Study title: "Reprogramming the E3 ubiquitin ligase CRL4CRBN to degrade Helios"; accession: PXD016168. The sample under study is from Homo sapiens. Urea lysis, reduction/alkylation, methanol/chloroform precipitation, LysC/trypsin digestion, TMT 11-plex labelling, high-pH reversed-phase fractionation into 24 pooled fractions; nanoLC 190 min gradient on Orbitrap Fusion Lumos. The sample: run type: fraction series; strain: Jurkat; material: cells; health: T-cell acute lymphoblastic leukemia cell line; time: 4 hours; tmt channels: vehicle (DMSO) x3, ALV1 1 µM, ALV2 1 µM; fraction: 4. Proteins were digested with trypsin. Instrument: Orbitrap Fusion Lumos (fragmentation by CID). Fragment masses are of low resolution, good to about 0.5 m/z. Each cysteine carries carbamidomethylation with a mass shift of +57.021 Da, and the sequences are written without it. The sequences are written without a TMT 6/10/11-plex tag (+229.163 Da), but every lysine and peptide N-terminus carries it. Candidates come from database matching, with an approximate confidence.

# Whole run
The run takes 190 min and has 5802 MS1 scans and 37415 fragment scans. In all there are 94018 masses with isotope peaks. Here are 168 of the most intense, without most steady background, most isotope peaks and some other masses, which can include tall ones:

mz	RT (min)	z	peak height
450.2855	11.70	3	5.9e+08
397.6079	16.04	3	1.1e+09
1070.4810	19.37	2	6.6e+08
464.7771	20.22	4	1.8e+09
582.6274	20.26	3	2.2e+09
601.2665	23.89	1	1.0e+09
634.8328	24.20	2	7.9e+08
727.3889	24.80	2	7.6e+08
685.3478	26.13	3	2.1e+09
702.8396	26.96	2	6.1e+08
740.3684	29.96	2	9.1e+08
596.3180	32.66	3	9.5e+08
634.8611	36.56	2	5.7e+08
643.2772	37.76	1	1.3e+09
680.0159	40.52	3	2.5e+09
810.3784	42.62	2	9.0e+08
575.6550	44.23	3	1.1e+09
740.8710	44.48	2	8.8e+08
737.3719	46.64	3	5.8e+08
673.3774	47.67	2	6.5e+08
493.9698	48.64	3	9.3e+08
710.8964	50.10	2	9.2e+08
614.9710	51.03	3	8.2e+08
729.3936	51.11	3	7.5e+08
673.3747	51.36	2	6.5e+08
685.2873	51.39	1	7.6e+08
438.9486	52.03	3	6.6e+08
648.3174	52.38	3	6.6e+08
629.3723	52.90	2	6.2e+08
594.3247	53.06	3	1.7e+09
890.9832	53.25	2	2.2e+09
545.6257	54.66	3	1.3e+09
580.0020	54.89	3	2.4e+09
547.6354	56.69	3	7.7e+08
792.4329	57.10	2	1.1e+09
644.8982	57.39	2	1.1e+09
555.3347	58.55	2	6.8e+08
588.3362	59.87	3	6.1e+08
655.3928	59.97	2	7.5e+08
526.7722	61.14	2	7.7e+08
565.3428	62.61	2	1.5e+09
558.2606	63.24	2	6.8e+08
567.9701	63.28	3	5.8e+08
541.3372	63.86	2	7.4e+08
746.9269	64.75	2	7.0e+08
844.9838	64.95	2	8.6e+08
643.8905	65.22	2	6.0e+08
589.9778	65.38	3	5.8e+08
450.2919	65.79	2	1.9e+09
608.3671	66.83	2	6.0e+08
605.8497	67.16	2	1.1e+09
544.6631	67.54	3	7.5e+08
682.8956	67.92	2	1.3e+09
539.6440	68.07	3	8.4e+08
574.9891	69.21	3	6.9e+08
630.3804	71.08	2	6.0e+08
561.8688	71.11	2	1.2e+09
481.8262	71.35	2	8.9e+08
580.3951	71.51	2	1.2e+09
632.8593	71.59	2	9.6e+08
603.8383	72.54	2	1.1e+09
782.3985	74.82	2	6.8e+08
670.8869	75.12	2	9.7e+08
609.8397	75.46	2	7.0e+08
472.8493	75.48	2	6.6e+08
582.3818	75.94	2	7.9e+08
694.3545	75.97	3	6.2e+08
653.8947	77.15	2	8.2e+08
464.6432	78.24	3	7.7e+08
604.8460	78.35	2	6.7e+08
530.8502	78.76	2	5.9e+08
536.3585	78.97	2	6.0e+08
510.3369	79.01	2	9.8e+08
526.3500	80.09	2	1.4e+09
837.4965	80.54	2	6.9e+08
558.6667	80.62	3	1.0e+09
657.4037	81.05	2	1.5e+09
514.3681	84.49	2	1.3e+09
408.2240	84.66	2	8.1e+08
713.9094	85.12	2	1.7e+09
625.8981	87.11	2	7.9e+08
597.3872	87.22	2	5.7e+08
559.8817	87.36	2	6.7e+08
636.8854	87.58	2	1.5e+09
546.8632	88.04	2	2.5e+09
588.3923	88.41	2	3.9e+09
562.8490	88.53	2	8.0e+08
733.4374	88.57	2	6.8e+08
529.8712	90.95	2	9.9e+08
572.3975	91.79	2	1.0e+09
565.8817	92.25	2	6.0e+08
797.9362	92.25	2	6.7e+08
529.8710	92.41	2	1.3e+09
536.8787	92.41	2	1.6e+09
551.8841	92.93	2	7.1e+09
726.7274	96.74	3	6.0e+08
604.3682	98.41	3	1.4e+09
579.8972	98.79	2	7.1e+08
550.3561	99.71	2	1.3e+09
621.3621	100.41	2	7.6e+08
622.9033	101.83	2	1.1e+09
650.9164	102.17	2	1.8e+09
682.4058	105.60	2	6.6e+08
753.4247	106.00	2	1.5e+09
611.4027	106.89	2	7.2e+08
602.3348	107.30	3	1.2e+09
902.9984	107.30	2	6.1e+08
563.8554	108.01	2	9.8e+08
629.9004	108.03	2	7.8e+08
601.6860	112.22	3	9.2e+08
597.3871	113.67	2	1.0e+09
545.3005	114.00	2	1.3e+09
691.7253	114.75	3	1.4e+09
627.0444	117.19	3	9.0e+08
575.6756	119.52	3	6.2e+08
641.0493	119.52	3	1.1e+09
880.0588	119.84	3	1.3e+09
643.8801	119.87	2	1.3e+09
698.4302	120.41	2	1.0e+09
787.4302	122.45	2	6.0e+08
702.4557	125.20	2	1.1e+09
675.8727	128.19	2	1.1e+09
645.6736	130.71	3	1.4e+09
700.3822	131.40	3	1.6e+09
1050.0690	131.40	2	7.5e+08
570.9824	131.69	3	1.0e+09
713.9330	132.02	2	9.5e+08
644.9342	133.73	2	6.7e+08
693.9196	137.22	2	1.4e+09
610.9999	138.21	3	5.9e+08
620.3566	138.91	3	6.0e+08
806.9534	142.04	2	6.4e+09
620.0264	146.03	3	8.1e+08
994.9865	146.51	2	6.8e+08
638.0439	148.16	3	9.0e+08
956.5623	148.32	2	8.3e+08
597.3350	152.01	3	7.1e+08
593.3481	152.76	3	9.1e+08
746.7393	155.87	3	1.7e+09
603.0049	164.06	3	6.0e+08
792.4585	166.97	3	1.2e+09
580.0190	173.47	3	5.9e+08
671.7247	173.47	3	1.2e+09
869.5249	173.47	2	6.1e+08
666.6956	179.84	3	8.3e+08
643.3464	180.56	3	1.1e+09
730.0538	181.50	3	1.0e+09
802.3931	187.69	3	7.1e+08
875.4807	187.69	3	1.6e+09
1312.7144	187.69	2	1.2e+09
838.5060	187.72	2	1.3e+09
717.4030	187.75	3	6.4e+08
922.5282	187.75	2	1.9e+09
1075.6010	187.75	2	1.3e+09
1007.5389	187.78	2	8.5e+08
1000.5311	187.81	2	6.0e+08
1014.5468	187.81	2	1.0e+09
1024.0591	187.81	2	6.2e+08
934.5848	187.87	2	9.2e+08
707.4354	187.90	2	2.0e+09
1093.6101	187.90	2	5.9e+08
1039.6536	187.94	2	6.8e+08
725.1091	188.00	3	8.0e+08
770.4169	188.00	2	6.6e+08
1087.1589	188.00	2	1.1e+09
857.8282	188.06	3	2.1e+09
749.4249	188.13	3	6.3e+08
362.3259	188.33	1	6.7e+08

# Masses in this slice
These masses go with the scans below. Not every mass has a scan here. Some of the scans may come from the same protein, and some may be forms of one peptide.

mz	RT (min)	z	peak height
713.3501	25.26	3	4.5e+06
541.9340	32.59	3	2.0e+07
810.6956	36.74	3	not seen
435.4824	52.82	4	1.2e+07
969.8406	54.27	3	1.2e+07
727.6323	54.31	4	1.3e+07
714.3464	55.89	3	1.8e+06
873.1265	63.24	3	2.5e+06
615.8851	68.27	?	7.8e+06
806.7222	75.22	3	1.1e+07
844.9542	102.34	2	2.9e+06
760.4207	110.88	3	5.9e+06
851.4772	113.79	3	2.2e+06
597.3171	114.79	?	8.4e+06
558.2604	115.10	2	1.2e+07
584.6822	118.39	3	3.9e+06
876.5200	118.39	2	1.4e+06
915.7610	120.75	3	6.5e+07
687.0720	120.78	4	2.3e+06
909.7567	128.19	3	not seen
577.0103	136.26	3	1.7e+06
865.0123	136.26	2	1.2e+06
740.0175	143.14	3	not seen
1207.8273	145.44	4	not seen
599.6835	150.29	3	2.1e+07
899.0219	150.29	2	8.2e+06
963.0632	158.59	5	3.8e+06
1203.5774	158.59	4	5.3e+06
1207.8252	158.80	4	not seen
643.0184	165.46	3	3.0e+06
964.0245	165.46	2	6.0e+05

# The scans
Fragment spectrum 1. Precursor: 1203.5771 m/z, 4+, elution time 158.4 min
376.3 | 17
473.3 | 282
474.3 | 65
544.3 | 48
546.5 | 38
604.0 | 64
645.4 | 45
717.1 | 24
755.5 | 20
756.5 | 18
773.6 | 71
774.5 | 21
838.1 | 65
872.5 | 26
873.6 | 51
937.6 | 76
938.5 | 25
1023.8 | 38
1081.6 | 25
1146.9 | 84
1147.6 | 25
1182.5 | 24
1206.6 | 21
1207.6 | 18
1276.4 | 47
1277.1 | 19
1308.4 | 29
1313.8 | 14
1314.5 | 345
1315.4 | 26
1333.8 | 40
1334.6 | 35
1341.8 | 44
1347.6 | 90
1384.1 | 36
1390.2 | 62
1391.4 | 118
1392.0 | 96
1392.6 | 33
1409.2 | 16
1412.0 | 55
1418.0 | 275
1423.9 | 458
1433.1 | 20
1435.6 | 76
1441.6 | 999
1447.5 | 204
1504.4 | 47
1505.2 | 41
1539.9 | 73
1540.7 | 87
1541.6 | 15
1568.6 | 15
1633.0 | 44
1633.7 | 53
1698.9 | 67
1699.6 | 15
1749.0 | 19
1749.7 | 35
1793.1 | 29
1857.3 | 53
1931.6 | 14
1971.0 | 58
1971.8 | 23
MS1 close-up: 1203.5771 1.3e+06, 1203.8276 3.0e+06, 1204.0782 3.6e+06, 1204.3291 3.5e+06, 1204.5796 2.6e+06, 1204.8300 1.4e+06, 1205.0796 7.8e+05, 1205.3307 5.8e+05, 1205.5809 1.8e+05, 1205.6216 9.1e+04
Possible peptides:
1. EFEVKDPELEAQGDDMVCDDPEAGEMTSENLVQTAPK	0.99
Source protein: ATP-dependent RNA helicase DDX24 (DDX24, Q9GZR7)
Peak labels: 376.3 y1, 473.3 y2, 544.3 y3, 645.4 y4, 872.5 y6, 1441.6 y24^2+, 1633.7 y28^2+, 546.5 b5^2+, 1206.6 b6, 604.0 b6^2+, 717.1 b8^2+, 838.1 b10^2+, 873.6 b11^2+, 937.6 b12^2+, 1023.8 b14^2+, 1146.9 b16^2+, 1276.4 b18^2+, 1333.8 b19^2+, 1391.4 b20^2+, 1504.4 b22^2+, 1539.9 b23^2+, 1633.0 b25^2+, 474.3 y2 isotope, 1207.6 b6 isotope

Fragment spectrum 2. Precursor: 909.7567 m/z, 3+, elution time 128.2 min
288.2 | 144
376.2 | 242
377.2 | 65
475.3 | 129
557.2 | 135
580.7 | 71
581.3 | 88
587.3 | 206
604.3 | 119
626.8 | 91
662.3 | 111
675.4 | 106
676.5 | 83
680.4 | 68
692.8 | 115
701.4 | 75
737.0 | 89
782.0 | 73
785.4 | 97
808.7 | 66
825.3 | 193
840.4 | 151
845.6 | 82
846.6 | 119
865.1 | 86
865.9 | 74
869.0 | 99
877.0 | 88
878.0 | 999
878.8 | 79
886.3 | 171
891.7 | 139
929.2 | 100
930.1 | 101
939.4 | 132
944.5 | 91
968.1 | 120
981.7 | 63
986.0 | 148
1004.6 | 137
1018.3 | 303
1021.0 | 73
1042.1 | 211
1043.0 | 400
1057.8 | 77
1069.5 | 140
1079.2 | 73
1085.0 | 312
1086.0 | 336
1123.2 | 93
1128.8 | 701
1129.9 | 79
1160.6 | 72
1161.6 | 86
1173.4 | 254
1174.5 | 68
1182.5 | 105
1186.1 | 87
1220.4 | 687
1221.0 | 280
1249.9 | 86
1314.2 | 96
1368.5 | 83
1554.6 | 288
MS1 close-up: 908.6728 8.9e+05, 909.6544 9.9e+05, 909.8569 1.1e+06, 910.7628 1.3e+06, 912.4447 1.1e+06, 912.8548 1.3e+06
Possible peptides:
1. DGMEYPFIGEGEPHVD[Dehydrated]GEPGDLR	0.75
2. DGMEYPFIGEGEPHVDGE[Dehydrated]PGDLR	0.10
The peaks do not settle the modification site.
Source protein: DnaJ homolog subfamily B member 11 (DNAJB11, Q9UBS4)
Peak labels (top candidate): 288.2 y2, 557.2 y5, 840.4 y8, 939.4 y9, 1173.4 y11, 587.3 y11^2+, 680.4 y13^2+, 662.3 b4, 825.3 b5, 1069.5 b7, 1182.5 b8, 1368.5 b10, 1554.6 b12, 944.5 b15^2+, 1086.0 b18^2+, 1220.4 b21^2+, 1174.5 y11 isotope

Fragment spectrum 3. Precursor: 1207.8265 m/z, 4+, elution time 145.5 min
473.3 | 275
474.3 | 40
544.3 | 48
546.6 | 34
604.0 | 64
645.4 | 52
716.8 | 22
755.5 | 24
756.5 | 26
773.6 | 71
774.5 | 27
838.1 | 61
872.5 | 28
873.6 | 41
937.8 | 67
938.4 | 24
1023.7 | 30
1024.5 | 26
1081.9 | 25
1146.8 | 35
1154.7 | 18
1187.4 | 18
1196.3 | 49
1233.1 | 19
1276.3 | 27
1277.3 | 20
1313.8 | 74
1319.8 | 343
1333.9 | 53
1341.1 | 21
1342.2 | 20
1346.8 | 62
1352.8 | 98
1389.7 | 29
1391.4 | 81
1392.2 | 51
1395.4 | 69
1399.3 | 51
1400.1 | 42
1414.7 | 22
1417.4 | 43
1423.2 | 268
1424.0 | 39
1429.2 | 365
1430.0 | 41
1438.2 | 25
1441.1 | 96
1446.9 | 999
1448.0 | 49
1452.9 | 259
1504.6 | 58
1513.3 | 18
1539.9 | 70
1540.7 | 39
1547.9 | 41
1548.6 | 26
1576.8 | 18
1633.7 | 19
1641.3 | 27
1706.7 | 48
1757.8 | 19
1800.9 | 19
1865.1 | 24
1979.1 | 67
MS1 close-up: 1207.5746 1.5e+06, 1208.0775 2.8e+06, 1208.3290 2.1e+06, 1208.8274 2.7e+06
Possible peptides:
1. EFEVKDPELEAQGDDM[Oxidation]VCDDPEAGEMTSENLVQTAPK isolated at M+1	0.55
2. EFEVKDPELEAQGDDMVCDDPEAGEM[Oxidation]TSENLVQTAPK isolated at M+1	0.30
3. EFEVKDPELEAQGDDMVCDDPEAGEM[Oxidation]TSEN[Deamidated]LVQTAPK	0.10
Source protein: ATP-dependent RNA helicase DDX24 (DDX24, Q9GZR7)
Peak labels (top candidate): 473.3 y2, 544.3 y3, 645.4 y4, 872.5 y6, 546.6 b5^2+, 604.0 b6^2+, 838.1 b10^2+, 873.6 b11^2+, 1023.7 b14^2+, 1399.3 b20^2+, 1865.1 b29^2+, 755.5 y5-18, 756.5 y5-17, 1414.7 b8-18, 474.3 y2 isotope

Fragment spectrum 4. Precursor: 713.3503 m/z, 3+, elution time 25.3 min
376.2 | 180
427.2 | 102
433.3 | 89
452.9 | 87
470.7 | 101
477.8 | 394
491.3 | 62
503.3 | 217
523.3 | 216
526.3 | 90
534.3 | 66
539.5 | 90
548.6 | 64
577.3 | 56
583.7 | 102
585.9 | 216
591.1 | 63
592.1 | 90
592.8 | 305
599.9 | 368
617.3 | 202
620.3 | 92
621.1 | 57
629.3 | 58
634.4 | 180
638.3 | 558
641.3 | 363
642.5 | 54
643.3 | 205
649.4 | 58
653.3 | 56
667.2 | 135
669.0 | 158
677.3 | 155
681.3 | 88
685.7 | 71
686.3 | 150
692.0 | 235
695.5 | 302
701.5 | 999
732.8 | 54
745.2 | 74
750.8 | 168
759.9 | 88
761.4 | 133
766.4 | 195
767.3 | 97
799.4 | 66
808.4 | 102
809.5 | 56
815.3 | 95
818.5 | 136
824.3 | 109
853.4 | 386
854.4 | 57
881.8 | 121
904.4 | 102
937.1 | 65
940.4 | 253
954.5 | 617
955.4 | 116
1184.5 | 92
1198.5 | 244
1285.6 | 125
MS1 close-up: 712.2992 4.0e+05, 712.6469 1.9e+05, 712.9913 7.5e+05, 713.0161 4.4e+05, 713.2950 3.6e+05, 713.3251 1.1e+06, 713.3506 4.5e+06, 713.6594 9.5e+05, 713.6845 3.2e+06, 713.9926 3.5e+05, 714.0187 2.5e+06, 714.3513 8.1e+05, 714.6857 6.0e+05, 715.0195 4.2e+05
Possible peptides: not identified

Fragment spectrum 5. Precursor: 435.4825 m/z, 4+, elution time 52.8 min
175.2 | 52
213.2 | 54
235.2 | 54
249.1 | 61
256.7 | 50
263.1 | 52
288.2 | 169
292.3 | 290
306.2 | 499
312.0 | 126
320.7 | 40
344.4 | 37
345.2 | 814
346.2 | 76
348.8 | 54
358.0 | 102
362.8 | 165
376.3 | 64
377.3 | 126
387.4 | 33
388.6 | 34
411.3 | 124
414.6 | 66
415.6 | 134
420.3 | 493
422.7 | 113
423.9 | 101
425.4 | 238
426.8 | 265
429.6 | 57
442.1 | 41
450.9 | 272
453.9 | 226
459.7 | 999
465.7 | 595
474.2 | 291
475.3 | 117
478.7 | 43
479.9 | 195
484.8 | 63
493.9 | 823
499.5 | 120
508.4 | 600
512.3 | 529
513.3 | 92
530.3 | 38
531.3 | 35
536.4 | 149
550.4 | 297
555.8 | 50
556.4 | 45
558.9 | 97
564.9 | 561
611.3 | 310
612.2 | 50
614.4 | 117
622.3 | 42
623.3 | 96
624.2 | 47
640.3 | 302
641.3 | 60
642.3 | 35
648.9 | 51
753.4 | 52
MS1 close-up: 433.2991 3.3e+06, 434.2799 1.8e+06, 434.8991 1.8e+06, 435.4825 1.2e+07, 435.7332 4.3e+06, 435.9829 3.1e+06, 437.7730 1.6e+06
Possible peptides:
1. DEHLDFIQSHLR	0.99
Source protein: Cytoplasmic dynein 1 light intermediate chain 2 (DYNC1LI2, O43237)
Peak labels: 175.2 y1, 288.2 y2, 425.4 y3, 512.3 y4, 640.3 y5, 753.4 y6, 450.9 y7^2+, 508.4 y8^2+, 564.9 y9^2+, 422.7 y10^3+, 465.7 y11^3+, 345.2 b1, 474.2 b2, 611.3 b3, 306.2 b3^2+, 362.8 b4^2+, 420.3 b5^2+, 493.9 b6^2+, 550.4 b7^2+, 614.4 b8^2+, 377.3 y6^2+ or y9^3+, 475.3 b2 isotope, 513.3 y4 isotope, 612.2 b3 isotope, 641.3 y5 isotope

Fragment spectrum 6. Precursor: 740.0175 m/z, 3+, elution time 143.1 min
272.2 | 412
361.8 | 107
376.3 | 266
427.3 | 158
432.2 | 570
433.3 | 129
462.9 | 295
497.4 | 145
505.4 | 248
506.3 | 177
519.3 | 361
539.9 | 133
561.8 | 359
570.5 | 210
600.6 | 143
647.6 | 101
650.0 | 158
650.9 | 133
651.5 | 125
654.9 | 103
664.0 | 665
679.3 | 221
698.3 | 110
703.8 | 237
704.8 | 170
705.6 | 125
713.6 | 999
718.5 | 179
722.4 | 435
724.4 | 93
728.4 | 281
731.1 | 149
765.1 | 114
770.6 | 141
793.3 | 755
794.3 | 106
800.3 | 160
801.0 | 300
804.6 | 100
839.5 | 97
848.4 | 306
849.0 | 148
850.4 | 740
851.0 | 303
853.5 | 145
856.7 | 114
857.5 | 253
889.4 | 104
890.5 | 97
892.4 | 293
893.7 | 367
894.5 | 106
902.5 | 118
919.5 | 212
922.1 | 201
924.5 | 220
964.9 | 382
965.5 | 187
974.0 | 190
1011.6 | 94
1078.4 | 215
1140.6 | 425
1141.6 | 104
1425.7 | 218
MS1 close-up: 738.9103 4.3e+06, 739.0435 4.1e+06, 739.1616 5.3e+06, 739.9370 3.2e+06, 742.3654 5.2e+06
Possible peptides:
1. GGPPLAMASEWVNCSCPR	0.99
Source protein: Leucine--tRNA ligase, mitochondrial (LARS2, Q15031)
Peak labels: 272.2 y2, 432.2 y3, 519.3 y4, 679.3 y5, 793.3 y6, 892.4 y7, 1078.4 y8, 539.9 y8^2+, 889.4 y15^2+, 651.5 b5, 722.4 b6, 853.5 b7, 924.5 b8, 1011.6 b9, 1140.6 b10, 664.0 b11^2+, 1425.7 b12, 713.6 b12^2+, 770.6 b13^2+, 850.4 b14^2+, 893.7 b15^2+, 974.0 b16^2+, 497.4 b9-18^2+, 561.8 b10-18^2+, 654.9 b11-18^2+, 964.9 b16-18^2+, 433.3 y3 isotope, 794.3 y6 isotope, 1141.6 b10 isotope

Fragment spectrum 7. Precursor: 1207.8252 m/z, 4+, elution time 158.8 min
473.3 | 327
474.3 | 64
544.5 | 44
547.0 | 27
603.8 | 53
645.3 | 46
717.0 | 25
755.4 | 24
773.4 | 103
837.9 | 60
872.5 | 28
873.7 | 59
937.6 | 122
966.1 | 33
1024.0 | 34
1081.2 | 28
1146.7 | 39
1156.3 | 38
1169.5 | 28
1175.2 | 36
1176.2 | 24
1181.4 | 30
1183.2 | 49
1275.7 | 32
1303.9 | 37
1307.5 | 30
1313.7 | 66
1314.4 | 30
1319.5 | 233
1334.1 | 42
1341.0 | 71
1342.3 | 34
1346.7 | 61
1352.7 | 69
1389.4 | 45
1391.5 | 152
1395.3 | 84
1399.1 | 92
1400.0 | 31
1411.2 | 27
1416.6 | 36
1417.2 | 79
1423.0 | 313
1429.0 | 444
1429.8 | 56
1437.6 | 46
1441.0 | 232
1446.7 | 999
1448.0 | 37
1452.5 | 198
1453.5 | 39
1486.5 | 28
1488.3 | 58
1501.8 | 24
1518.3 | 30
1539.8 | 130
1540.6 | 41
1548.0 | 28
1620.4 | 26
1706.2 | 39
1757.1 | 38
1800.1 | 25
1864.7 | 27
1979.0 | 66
Possible peptides:
1. EFEVKDPELEAQGDDMVCDDPEAGEM[Oxidation]TSENLVQTAPK isolated at M+1	0.55
2. EFEVKDPELEAQGDDM[Oxidation]VCDDPEAGEMTSENLVQTAPK isolated at M+1	0.40
The peaks do not settle the modification site.
Source protein: ATP-dependent RNA helicase DDX24 (DDX24, Q9GZR7)
Peak labels (top candidate): 473.3 y2, 544.5 y3, 645.3 y4, 773.4 y5, 872.5 y6, 1416.6 y11, 603.8 b6^2+, 1303.9 b7, 717.0 b8^2+, 937.6 b12^2+, 966.1 b13^2+, 1146.7 b16^2+, 1539.8 b23^2+, 1706.2 b26^2+, 1864.7 b29^2+, 755.4 y5-18, 1391.5 y23^2+ or b20^2+, 474.3 y2 isotope

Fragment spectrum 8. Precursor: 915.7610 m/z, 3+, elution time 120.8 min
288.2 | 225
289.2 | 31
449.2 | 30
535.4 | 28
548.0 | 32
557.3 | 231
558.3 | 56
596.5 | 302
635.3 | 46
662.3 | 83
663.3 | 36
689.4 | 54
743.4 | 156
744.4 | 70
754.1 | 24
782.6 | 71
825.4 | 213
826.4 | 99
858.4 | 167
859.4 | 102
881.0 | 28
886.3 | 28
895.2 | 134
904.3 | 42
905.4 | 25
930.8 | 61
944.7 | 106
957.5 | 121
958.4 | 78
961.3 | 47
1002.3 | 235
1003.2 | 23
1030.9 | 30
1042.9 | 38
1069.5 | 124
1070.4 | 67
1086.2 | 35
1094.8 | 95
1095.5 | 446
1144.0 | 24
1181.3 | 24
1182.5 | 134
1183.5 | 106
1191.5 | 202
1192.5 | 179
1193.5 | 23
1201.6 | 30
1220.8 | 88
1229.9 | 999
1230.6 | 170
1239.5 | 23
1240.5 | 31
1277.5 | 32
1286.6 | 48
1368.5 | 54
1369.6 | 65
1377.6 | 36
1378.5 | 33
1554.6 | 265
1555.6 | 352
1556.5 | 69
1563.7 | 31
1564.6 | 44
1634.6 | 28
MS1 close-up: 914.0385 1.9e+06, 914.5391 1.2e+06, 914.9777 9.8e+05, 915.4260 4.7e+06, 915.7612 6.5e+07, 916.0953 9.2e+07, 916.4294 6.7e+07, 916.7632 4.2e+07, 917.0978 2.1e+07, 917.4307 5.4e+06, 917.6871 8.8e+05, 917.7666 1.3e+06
Possible peptides:
1. DGMEYPFIGEGEPHVDGEPGDLR	0.99
Source protein: DnaJ homolog subfamily B member 11 (DNAJB11, Q9UBS4)
Peak labels: 288.2 y2, 557.3 y5, 743.4 y7, 858.4 y8, 957.5 y9, 1191.5 y11, 596.5 y11^2+, 1377.6 y13, 689.4 y13^2+, 754.1 y14^2+, 1563.7 y15, 782.6 y15^2+, 662.3 b4, 825.4 b5, 1069.5 b7, 1182.5 b8, 1239.5 b9, 1368.5 b10, 1554.6 b12, 895.2 b14^2+, 944.7 b15^2+, 1002.3 b16^2+, 1030.9 b17^2+, 1144.0 b19^2+, 1229.9 b21^2+, 904.3 b6-18, 1094.8 b18^2+ or y10, 558.3 y5 isotope, 663.3 b4 isotope, 744.4 y7 isotope, 859.4 y8 isotope, 905.4 b6-18 isotope, 958.4 y9 isotope, 1070.4 b7 isotope, 1183.5 b8 isotope, 1192.5 y11 isotope, 1378.5 y13 isotope

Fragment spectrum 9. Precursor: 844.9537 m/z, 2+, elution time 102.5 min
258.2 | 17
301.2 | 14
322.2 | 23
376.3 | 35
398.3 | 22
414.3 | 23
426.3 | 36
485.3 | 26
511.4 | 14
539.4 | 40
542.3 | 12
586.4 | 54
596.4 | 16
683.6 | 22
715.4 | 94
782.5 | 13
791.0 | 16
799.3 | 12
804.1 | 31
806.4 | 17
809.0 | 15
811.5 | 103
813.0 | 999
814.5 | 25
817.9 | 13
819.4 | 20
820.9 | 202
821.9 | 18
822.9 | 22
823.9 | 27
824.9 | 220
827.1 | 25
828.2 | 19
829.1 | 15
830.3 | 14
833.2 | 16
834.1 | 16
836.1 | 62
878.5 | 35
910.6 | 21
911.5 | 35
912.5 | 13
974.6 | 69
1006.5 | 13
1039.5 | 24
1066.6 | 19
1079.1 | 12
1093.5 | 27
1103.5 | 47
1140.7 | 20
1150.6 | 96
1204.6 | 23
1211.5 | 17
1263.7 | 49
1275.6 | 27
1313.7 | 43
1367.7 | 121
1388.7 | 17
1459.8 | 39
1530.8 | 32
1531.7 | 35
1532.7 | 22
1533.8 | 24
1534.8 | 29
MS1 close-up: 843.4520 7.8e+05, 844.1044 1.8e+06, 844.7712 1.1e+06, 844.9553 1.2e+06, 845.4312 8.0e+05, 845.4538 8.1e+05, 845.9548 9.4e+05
Possible peptides:
1. AIATPVQGVWDM[Oxidation]R	0.90
Source protein: Protein argonaute-2 (AGO2, Q9UKV8)
Peak labels: 322.2 y2, 1103.5 y9, 1204.6 y10, 1275.6 y11, 414.3 b2, 485.3 b3, 586.4 b4, 683.6 b5, 782.5 b6, 910.6 b7, 1066.6 b9, 1367.7 b11, 836.1 p-18^2+

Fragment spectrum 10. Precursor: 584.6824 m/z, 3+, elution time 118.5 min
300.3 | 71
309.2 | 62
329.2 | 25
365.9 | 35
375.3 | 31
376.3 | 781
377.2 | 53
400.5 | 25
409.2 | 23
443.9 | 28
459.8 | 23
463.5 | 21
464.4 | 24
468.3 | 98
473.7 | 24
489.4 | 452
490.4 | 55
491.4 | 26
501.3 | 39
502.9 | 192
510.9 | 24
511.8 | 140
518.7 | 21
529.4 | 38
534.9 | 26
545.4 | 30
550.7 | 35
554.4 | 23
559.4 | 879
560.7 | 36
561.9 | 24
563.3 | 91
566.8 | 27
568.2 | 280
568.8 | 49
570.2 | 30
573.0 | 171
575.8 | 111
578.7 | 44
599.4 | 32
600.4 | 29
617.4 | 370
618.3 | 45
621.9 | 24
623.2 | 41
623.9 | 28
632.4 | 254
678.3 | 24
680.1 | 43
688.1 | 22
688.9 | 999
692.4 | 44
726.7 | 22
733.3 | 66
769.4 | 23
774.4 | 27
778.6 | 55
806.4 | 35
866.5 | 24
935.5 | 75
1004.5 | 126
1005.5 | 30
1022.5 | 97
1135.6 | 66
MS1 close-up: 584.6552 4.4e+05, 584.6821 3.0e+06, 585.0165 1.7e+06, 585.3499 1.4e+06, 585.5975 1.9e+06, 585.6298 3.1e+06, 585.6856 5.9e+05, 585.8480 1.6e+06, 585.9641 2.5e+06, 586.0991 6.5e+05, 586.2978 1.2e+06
Possible peptides:
1. SVLYNESLQLK	0.99
Source protein: E3 ubiquitin-protein ligase BRE1A (RNF20, Q5VTR2)
Peak labels: 376.3 y1, 489.4 y2, 617.4 y3, 529.4 b3, 692.4 b4, 806.4 b5, 935.5 b6, 468.3 b6^2+, 1022.5 b7, 511.8 b7^2+, 1135.6 b8, 568.2 b8^2+, 632.4 b9^2+, 688.9 b10^2+, 599.4 y3-18, 1004.5 b7-18, 502.9 b7-18^2+, 559.4 b8-18^2+, 377.2 y1 isotope, 490.4 y2 isotope, 618.3 y3 isotope

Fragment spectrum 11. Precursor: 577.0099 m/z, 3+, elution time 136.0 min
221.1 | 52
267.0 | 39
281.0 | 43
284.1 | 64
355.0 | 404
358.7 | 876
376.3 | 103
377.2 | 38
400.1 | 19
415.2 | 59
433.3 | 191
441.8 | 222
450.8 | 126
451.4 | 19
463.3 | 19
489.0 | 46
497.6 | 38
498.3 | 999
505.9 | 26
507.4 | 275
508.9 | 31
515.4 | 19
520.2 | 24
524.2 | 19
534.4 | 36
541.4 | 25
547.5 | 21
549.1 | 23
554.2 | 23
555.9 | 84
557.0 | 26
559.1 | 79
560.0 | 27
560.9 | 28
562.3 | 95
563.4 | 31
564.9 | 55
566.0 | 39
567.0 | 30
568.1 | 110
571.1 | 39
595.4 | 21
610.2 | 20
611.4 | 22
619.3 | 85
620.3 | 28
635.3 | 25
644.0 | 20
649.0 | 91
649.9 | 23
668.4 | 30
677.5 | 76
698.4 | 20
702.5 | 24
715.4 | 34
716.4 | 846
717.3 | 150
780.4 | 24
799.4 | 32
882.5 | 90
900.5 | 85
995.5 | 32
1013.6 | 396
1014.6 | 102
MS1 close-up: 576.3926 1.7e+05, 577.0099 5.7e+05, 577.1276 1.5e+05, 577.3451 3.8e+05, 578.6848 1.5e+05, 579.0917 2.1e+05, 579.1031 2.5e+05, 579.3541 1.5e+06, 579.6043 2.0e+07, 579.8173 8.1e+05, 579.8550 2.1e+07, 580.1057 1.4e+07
Possible peptides:
1. VELEVTLPGEGK	0.99
Source protein: Protein argonaute-2 (AGO2, Q9UKV8)
Peak labels: 376.3 y1, 433.3 y2, 562.3 y3, 619.3 y4, 716.4 y5, 358.7 y5^2+, 799.4 b5, 900.5 b6, 450.8 b6^2+, 1013.6 b7, 507.4 b7^2+, 555.9 b8^2+, 649.0 b10^2+, 677.5 b11^2+, 698.4 y5-18, 882.5 b6-18, 441.8 b6-18^2+, 498.3 b7-18^2+, 563.4 y3 isotope, 620.3 y4 isotope, 717.3 y5 isotope, 1014.6 b7 isotope

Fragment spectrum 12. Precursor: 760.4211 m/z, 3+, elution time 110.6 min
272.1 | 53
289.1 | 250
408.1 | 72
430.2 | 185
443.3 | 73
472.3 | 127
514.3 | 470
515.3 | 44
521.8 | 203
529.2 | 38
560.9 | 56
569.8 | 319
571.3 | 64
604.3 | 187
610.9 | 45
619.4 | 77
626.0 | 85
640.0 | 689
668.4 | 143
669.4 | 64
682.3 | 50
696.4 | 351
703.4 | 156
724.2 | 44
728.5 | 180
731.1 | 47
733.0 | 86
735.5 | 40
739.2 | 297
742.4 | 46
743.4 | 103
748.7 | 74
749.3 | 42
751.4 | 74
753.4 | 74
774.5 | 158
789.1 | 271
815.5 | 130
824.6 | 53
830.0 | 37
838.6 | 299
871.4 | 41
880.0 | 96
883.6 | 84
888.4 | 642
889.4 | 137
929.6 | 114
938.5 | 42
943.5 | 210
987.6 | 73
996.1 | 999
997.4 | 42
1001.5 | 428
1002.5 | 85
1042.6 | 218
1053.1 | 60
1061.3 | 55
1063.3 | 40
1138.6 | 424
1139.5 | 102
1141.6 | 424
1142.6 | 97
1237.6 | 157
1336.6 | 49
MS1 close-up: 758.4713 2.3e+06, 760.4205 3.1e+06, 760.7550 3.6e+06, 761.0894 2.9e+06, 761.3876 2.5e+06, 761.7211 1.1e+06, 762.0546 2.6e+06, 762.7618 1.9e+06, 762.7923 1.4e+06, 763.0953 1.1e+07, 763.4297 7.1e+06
Possible peptides:
1. GGVAPGFQVVHLNAVTVDNR	0.99
Source protein: Zinc finger MYND domain-containing protein 19 (ZMYND19, Q96E35)
Peak labels: 289.1 y2, 604.3 y5, 703.4 y6, 774.5 y7, 888.4 y8, 1001.5 y9, 1138.6 y10, 569.8 y10^2+, 1237.6 y11, 619.4 y11^2+, 1336.6 y12, 733.0 y13^2+, 883.6 y16^2+, 443.3 b3, 514.3 b4, 668.4 b6, 815.5 b7, 943.5 b8, 472.3 b8^2+, 1042.6 b9, 521.8 b9^2+, 1141.6 b10, 571.3 b10^2+, 640.0 b11^2+, 696.4 b12^2+, 753.4 b13^2+, 789.1 b14^2+, 838.6 b15^2+, 938.5 b17^2+, 996.1 b18^2+, 1053.1 b19^2+, 272.1 y2-17, 871.4 y8-17, 560.9 y10-18^2+, 880.0 b16-18^2+, 929.6 b17-18^2+, 515.3 b4 isotope, 669.4 b6 isotope, 889.4 y8 isotope, 1002.5 y9 isotope, 1139.5 y10 isotope, 1142.6 b10 isotope

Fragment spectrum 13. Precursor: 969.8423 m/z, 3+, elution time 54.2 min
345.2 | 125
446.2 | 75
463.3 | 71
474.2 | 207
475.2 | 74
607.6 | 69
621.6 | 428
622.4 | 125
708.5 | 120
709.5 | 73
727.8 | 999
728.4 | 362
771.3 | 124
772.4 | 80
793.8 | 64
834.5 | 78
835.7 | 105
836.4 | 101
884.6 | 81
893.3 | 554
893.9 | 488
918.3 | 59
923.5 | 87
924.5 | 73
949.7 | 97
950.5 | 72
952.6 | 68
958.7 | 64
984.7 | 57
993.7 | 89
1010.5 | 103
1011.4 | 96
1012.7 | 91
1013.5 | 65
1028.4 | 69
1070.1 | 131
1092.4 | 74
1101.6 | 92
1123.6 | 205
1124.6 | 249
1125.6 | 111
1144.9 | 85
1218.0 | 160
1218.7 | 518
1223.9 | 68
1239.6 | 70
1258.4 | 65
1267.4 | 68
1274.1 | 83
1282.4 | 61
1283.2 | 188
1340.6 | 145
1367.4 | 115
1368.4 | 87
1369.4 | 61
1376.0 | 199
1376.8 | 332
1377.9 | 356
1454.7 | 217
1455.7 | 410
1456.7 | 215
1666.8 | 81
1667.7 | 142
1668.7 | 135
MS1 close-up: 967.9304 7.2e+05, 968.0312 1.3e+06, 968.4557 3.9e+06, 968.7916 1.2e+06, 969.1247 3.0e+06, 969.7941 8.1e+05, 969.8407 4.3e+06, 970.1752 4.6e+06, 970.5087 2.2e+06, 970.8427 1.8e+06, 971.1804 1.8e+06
Possible peptides:
1. DEPAELKPDSEDLSSQSSASK	0.99
Source protein: E3 ubiquitin-protein ligase BRE1A (RNF20, Q5VTR2)
Peak labels: 463.3 y2, 708.5 y5, 836.4 y6, 923.5 y7, 1010.5 y8, 1123.6 y9, 1454.7 y12, 727.8 y12^2+, 1666.8 y14, 1012.7 y15^2+, 1218.0 y19^2+, 1282.4 y20^2+, 345.2 b1, 474.2 b2, 771.3 b5, 621.6 b7^2+, 835.7 b11^2+, 893.3 b12^2+, 949.7 b13^2+, 1124.6 y17-18^2+, 475.2 b2 isotope, 772.4 b5 isotope

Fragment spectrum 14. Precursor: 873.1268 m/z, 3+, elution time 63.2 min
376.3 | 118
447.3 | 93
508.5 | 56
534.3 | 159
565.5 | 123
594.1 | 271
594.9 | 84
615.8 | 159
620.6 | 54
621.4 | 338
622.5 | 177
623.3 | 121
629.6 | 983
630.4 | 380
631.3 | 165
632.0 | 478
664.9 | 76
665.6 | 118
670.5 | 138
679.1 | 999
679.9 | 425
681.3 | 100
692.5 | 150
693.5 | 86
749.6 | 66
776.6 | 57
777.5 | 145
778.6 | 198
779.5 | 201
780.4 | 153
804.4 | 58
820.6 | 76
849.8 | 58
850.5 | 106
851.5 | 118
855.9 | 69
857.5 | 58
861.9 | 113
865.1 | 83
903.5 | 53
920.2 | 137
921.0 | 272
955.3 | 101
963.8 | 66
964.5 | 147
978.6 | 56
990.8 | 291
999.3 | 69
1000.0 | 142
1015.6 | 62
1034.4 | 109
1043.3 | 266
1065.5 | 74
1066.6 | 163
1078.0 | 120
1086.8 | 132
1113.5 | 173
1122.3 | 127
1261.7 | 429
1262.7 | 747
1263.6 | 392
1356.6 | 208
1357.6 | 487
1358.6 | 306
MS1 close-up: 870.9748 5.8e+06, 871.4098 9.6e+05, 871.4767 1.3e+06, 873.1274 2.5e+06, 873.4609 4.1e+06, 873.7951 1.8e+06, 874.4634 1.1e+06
Possible peptides:
1. EGDHSFINGAVPVSQASASSAK	0.99
Source protein: Zinc fingers and homeoboxes protein 3 (ZHX3, Q9H4I2)
Peak labels: 376.3 y1, 447.3 y2, 534.3 y3, 621.4 y4, 692.5 y5, 779.5 y6, 850.5 y7, 978.6 y8, 1065.5 y9, 1261.7 y11, 681.3 y12^2+, 1015.6 b7, 508.5 b7^2+, 565.5 b8^2+, 629.6 b10^2+, 1356.6 b11, 679.1 b11^2+, 820.6 b14^2+, 920.2 b16^2+, 963.8 b17^2+, 999.3 b18^2+, 622.5 y4 isotope, 693.5 y5 isotope

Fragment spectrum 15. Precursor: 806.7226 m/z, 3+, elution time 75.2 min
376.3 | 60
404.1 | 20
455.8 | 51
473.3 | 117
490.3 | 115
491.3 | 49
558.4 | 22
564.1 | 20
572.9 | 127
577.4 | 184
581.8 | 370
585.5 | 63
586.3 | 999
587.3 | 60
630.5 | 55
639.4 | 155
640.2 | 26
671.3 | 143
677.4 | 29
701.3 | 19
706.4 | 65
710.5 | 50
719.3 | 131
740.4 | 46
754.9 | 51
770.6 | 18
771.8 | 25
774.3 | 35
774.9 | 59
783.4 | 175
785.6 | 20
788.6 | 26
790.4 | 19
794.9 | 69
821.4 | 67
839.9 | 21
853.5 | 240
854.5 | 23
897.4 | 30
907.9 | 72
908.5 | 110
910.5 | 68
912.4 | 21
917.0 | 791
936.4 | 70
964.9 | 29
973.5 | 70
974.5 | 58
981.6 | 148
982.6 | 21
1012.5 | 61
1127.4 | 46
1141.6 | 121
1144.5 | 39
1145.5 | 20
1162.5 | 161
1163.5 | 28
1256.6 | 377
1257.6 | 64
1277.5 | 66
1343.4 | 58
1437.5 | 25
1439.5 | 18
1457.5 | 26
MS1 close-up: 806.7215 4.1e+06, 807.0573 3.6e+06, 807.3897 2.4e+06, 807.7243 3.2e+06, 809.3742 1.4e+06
Possible peptides:
1. NEIPGLGACDPEDDESNK	0.99
Source protein: Zinc fingers and homeoboxes protein 3 (ZHX3, Q9H4I2)
Peak labels: 376.3 y1, 490.3 y2, 577.4 y3, 706.4 y4, 821.4 y5, 936.4 y6, 1162.5 y8, 581.8 y8^2+, 1277.5 y9, 639.4 y9^2+, 1437.5 y10, 719.3 y10^2+, 754.9 y11^2+, 783.4 y12^2+, 839.9 y13^2+, 917.0 y15^2+, 973.5 y16^2+, 586.3 b3, 740.4 b5, 853.5 b6, 910.5 b7, 981.6 b8, 1141.6 b9, 1256.6 b10, 677.4 b11^2+, 1144.5 y8-18, 912.4 b15-18^2+, 558.4 a3, 473.3 b2 or y2-17, 491.3 y2 isotope, 587.3 b3 isotope, 854.5 b6 isotope, 982.6 b8 isotope, 1163.5 y8 isotope, 1257.6 b10 isotope

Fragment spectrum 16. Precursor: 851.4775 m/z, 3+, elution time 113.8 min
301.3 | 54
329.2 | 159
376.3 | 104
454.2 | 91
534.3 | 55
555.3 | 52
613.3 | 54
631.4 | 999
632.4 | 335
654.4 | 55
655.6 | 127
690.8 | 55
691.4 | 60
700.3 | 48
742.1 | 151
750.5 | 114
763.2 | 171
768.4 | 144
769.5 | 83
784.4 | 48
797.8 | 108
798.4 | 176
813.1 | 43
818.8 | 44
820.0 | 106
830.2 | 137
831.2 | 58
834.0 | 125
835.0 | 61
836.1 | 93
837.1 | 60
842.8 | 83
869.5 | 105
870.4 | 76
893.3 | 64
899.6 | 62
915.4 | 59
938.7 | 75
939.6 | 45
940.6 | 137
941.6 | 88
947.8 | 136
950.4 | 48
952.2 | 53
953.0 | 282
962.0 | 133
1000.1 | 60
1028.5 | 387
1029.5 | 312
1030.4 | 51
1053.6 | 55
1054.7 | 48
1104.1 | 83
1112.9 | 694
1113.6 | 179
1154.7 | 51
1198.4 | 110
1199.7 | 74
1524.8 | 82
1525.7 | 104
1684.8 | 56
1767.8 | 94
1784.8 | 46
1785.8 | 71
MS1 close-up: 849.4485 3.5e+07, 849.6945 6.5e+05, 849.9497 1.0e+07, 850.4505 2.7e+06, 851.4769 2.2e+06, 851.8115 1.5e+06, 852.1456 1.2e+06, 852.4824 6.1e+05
Possible peptides:
1. VPEVTCIPTTATLATHPSAK	0.99
Source protein: Zinc fingers and homeoboxes protein 3 (ZHX3, Q9H4I2)
Peak labels: 376.3 y1, 534.3 y3, 631.4 y4, 768.4 y5, 869.5 y6, 940.6 y7, 1154.7 y9, 1524.8 y13, 763.2 y13^2+, 899.6 y15^2+, 1112.9 y19^2+, 329.2 b1, 555.3 b3, 654.4 b4, 915.4 b6, 1028.5 b7, 700.3 b11^2+, 842.8 b14^2+, 1784.8 b15, 893.3 b15^2+, 962.0 b16^2+, 301.3 a1, 655.6 b10-18^2+ or y11-17^2+, 750.5 b12^2+ or y5-18, 798.4 b13-18^2+ or b13-17^2+, 1104.1 y19-17^2+ or y19-18^2+, 632.4 y4 isotope, 769.5 y5 isotope, 941.6 y7 isotope, 1029.5 b7 isotope

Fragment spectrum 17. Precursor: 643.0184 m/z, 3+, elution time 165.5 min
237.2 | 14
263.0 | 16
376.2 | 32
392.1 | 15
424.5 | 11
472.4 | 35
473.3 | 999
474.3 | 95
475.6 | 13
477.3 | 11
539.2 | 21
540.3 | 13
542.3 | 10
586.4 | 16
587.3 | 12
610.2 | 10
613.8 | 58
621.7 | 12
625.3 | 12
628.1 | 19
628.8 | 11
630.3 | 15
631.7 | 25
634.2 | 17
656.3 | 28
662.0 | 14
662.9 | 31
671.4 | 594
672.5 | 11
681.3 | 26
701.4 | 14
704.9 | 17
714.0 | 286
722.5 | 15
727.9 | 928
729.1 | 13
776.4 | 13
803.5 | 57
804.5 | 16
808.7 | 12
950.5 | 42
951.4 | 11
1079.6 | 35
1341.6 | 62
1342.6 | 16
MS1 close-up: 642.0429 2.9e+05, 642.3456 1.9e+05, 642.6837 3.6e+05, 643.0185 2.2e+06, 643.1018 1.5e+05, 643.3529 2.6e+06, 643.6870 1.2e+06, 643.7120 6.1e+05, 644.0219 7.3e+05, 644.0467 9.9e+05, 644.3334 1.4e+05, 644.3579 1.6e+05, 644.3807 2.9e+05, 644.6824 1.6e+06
Possible peptides:
1. LQANFFEM[Oxidation]DIPK	0.99
Source protein: Protein argonaute-2 (AGO2, Q9UKV8)
Peak labels: 376.2 y1, 473.3 y2, 656.3 b4, 803.5 b5, 950.5 b6, 1079.6 b7, 613.8 b8^2+, 1341.6 b9, 671.4 b9^2+, 727.9 b10^2+, 474.3 y2 isotope, 804.5 b5 isotope, 951.4 b6 isotope, 1342.6 b9 isotope

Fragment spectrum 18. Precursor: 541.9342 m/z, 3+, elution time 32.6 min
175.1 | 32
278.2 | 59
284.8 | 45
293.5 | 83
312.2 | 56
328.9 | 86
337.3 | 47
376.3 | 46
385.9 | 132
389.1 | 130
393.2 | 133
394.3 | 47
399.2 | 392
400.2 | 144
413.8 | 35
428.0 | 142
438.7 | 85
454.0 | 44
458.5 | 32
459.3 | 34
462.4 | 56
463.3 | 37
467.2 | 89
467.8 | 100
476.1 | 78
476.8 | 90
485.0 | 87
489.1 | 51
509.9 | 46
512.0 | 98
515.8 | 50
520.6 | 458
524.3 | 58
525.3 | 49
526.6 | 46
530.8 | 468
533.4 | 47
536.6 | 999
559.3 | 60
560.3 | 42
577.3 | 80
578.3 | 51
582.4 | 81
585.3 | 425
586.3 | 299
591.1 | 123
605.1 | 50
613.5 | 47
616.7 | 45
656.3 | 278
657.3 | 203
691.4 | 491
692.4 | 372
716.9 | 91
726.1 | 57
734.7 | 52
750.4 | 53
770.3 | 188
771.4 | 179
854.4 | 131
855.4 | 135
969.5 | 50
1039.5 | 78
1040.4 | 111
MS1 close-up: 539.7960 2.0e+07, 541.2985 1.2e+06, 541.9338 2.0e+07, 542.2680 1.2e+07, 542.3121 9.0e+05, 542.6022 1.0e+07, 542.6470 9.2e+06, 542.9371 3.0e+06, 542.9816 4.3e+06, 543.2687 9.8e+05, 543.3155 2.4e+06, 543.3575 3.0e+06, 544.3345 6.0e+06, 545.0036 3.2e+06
Possible peptides:
1. YPSNYNAWSHR	0.99
Source protein: Protein prenyltransferase alpha subunit repeat-containing protein 1 (PTAR1, Q7Z6K3)
Peak labels: 175.1 y1, 312.2 y2, 399.2 y3, 585.3 y4, 656.3 y5, 328.9 y5^2+, 770.3 y6, 385.9 y6^2+, 467.2 y7^2+, 524.3 y8^2+, 393.2 b1, 577.3 b3, 691.4 b4, 854.4 b5, 428.0 b5^2+, 485.0 b6^2+, 1039.5 b7, 520.6 b7^2+, 394.3 b1 isotope, 400.2 y3 isotope

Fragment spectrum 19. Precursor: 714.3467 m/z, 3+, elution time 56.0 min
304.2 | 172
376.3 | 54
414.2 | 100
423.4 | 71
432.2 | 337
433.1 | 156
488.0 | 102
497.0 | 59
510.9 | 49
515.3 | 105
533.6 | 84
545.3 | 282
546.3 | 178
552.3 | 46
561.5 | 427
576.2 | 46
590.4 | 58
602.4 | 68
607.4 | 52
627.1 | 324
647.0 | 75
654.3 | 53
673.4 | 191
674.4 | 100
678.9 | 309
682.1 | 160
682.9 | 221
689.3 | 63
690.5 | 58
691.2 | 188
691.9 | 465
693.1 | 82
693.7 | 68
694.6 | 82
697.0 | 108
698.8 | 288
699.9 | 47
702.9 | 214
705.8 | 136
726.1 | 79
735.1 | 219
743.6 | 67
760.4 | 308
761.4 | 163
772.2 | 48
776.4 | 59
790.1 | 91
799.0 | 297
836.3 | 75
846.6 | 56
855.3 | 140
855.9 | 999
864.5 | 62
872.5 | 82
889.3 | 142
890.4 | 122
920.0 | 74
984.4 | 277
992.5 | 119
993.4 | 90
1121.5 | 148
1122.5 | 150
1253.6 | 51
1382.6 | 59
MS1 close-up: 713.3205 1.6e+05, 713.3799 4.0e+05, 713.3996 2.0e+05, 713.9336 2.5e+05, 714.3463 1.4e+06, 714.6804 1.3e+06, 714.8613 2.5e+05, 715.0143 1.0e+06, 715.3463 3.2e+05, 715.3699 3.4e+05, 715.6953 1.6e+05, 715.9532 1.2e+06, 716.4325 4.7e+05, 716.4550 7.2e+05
Possible peptides:
1. TLASSSSEEMESQLQER	0.99
Source protein: E3 ubiquitin-protein ligase BRE1A (RNF20, Q5VTR2)
Peak labels: 304.2 y2, 432.2 y3, 545.3 y4, 673.4 y5, 760.4 y6, 889.3 y7, 510.9 y8^2+, 515.3 b3, 602.4 b4, 689.3 b5, 776.4 b6, 992.5 b8, 497.0 b8^2+, 1121.5 b9, 561.5 b9^2+, 627.1 b10^2+, 691.2 b11^2+, 735.1 b12^2+, 799.0 b13^2+, 855.3 b14^2+, 984.4 b16^2+, 414.2 y3-18, 872.5 y7-17, 488.0 b8-18^2+, 552.3 b9-18^2+, 790.1 b13-18^2+, 674.4 y5 isotope, 761.4 y6 isotope, 993.4 b8 isotope

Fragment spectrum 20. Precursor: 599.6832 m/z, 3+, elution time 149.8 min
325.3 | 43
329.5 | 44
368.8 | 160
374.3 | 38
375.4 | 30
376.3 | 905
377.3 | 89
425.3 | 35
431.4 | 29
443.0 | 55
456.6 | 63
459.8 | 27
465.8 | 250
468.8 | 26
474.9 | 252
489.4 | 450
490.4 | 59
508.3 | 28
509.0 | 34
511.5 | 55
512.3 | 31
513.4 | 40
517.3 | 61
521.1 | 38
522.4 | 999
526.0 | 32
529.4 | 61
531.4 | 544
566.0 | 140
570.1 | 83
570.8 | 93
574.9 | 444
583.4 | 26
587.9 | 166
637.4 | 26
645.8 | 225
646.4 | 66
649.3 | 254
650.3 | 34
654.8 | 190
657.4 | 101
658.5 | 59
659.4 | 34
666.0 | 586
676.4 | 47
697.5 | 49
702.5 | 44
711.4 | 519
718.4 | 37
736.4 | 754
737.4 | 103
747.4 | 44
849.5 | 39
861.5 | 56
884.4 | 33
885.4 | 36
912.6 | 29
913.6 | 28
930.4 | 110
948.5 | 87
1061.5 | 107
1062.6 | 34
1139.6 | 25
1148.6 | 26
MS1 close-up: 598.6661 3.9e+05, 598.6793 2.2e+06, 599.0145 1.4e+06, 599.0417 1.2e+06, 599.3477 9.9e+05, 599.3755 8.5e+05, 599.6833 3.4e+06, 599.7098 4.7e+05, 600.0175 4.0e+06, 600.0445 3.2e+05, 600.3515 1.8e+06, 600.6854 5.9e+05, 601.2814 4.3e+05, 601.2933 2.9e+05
Possible peptides:
1. SLVFANSISCIK	0.99
Source protein: ATP-dependent RNA helicase DDX24 (DDX24, Q9GZR7)
Peak labels: 376.3 y1, 489.4 y2, 649.3 y3, 736.4 y4, 368.8 y4^2+, 849.5 y5, 425.3 y5^2+, 468.8 y6^2+, 526.0 y7^2+, 529.4 b3, 676.4 b4, 747.4 b5, 861.5 b6, 431.4 b6^2+, 948.5 b7, 474.9 b7^2+, 1061.5 b8, 531.4 b8^2+, 1148.6 b9, 574.9 b9^2+, 654.8 b10^2+, 711.4 b11^2+, 718.4 y4-18, 930.4 b7-18, 465.8 b7-18^2+, 522.4 b8-18^2+, 566.0 b9-18^2+, 645.8 b10-18^2+, 377.3 y1 isotope, 490.4 y2 isotope, 650.3 y3 isotope, 737.4 y4 isotope, 1062.6 b8 isotope

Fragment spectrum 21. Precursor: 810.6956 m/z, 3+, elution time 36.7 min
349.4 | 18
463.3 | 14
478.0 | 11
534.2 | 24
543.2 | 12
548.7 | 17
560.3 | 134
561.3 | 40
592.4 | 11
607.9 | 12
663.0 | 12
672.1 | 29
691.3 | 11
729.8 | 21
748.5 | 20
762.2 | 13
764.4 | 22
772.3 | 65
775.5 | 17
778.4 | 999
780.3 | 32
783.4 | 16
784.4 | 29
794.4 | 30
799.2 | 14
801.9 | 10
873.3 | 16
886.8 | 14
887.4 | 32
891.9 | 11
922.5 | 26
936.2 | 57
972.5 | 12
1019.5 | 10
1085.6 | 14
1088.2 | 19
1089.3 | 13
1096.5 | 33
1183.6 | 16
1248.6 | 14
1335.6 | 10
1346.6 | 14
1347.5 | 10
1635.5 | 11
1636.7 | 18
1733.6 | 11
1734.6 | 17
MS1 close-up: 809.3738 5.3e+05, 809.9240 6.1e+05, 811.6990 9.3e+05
Possible peptides: not identified

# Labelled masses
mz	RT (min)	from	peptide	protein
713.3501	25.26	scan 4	unlabelled	-
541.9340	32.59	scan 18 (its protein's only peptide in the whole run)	YPSNYNAWSHR	PTAR1 (rests on one peptide)
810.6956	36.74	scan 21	unlabelled	-
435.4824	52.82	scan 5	DEHLDFIQSHLR	DYNC1LI2
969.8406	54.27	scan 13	DEPAELKPDSEDLSSQSSASK	RNF20
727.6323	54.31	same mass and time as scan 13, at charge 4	DEPAELKPDSEDLSSQSSASK	RNF20
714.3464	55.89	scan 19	TLASSSSEEMESQLQER	RNF20
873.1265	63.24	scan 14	EGDHSFINGAVPVSQASASSAK	ZHX3
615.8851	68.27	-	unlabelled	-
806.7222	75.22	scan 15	NEIPGLGACDPEDDESNK	ZHX3
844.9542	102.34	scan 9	AIATPVQGVWDM[Oxidation]R	AGO2
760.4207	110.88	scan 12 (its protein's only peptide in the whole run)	GGVAPGFQVVHLNAVTVDNR	ZMYND19 (rests on one peptide)
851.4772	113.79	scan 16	VPEVTCIPTTATLATHPSAK	ZHX3
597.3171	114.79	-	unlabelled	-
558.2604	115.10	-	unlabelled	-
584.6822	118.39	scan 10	SVLYNESLQLK	RNF20
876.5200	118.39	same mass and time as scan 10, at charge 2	SVLYNESLQLK	RNF20
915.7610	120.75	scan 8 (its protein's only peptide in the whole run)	DGMEYPFIGEGEPHVDGEPGDLR	DNAJB11 (rests on one peptide)
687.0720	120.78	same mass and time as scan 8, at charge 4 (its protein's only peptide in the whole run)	DGMEYPFIGEGEPHVDGEPGDLR	DNAJB11 (rests on one peptide)
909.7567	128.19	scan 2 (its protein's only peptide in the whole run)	DGMEYPFIGEGEPHVD[Dehydrated]GEPGDLR (site uncertain)	DNAJB11 (rests on one peptide)
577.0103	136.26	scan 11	VELEVTLPGEGK	AGO2
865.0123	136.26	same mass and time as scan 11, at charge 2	VELEVTLPGEGK	AGO2
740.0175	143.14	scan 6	GGPPLAMASEWVNCSCPR	LARS2
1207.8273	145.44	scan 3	EFEVKDPELEAQGDDM[Oxidation]VCDDPEAGEMTSENLVQTAPK isolated at M+1 (modification uncertain)	DDX24
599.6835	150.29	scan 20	SLVFANSISCIK	DDX24
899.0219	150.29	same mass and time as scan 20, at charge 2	SLVFANSISCIK	DDX24
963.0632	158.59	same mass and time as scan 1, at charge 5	EFEVKDPELEAQGDDMVCDDPEAGEMTSENLVQTAPK	DDX24
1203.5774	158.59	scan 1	EFEVKDPELEAQGDDMVCDDPEAGEMTSENLVQTAPK	DDX24
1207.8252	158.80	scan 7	EFEVKDPELEAQGDDMVCDDPEAGEM[Oxidation]TSENLVQTAPK isolated at M+1 (site uncertain)	DDX24
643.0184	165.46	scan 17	LQANFFEM[Oxidation]DIPK	AGO2
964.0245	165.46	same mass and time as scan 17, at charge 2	LQANFFEM[Oxidation]DIPK	AGO2

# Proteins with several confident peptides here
- Scans 1, 3, 7 and 20: 2 peptides of ATP-dependent RNA helicase DDX24 (DDX24, Q9GZR7). These scans cover residues 117-153 and 590-601 of its 859 residues.
- Scans 9, 11 and 17: 3 peptides of Protein argonaute-2 (AGO2, Q9UKV8). These scans cover residues 40-51, 113-124 and 426-438 of its 859 residues.
- Scans 10, 13 and 19: 3 peptides of E3 ubiquitin-protein ligase BRE1A (RNF20, Q5VTR2). These scans cover residues 161-177, 389-399 and 531-551 of its 975 residues.
- Scans 14, 15 and 16: 3 peptides of Zinc fingers and homeoboxes protein 3 (ZHX3, Q9H4I2). These scans cover residues 227-248, 582-601 and 741-758 of its 956 residues.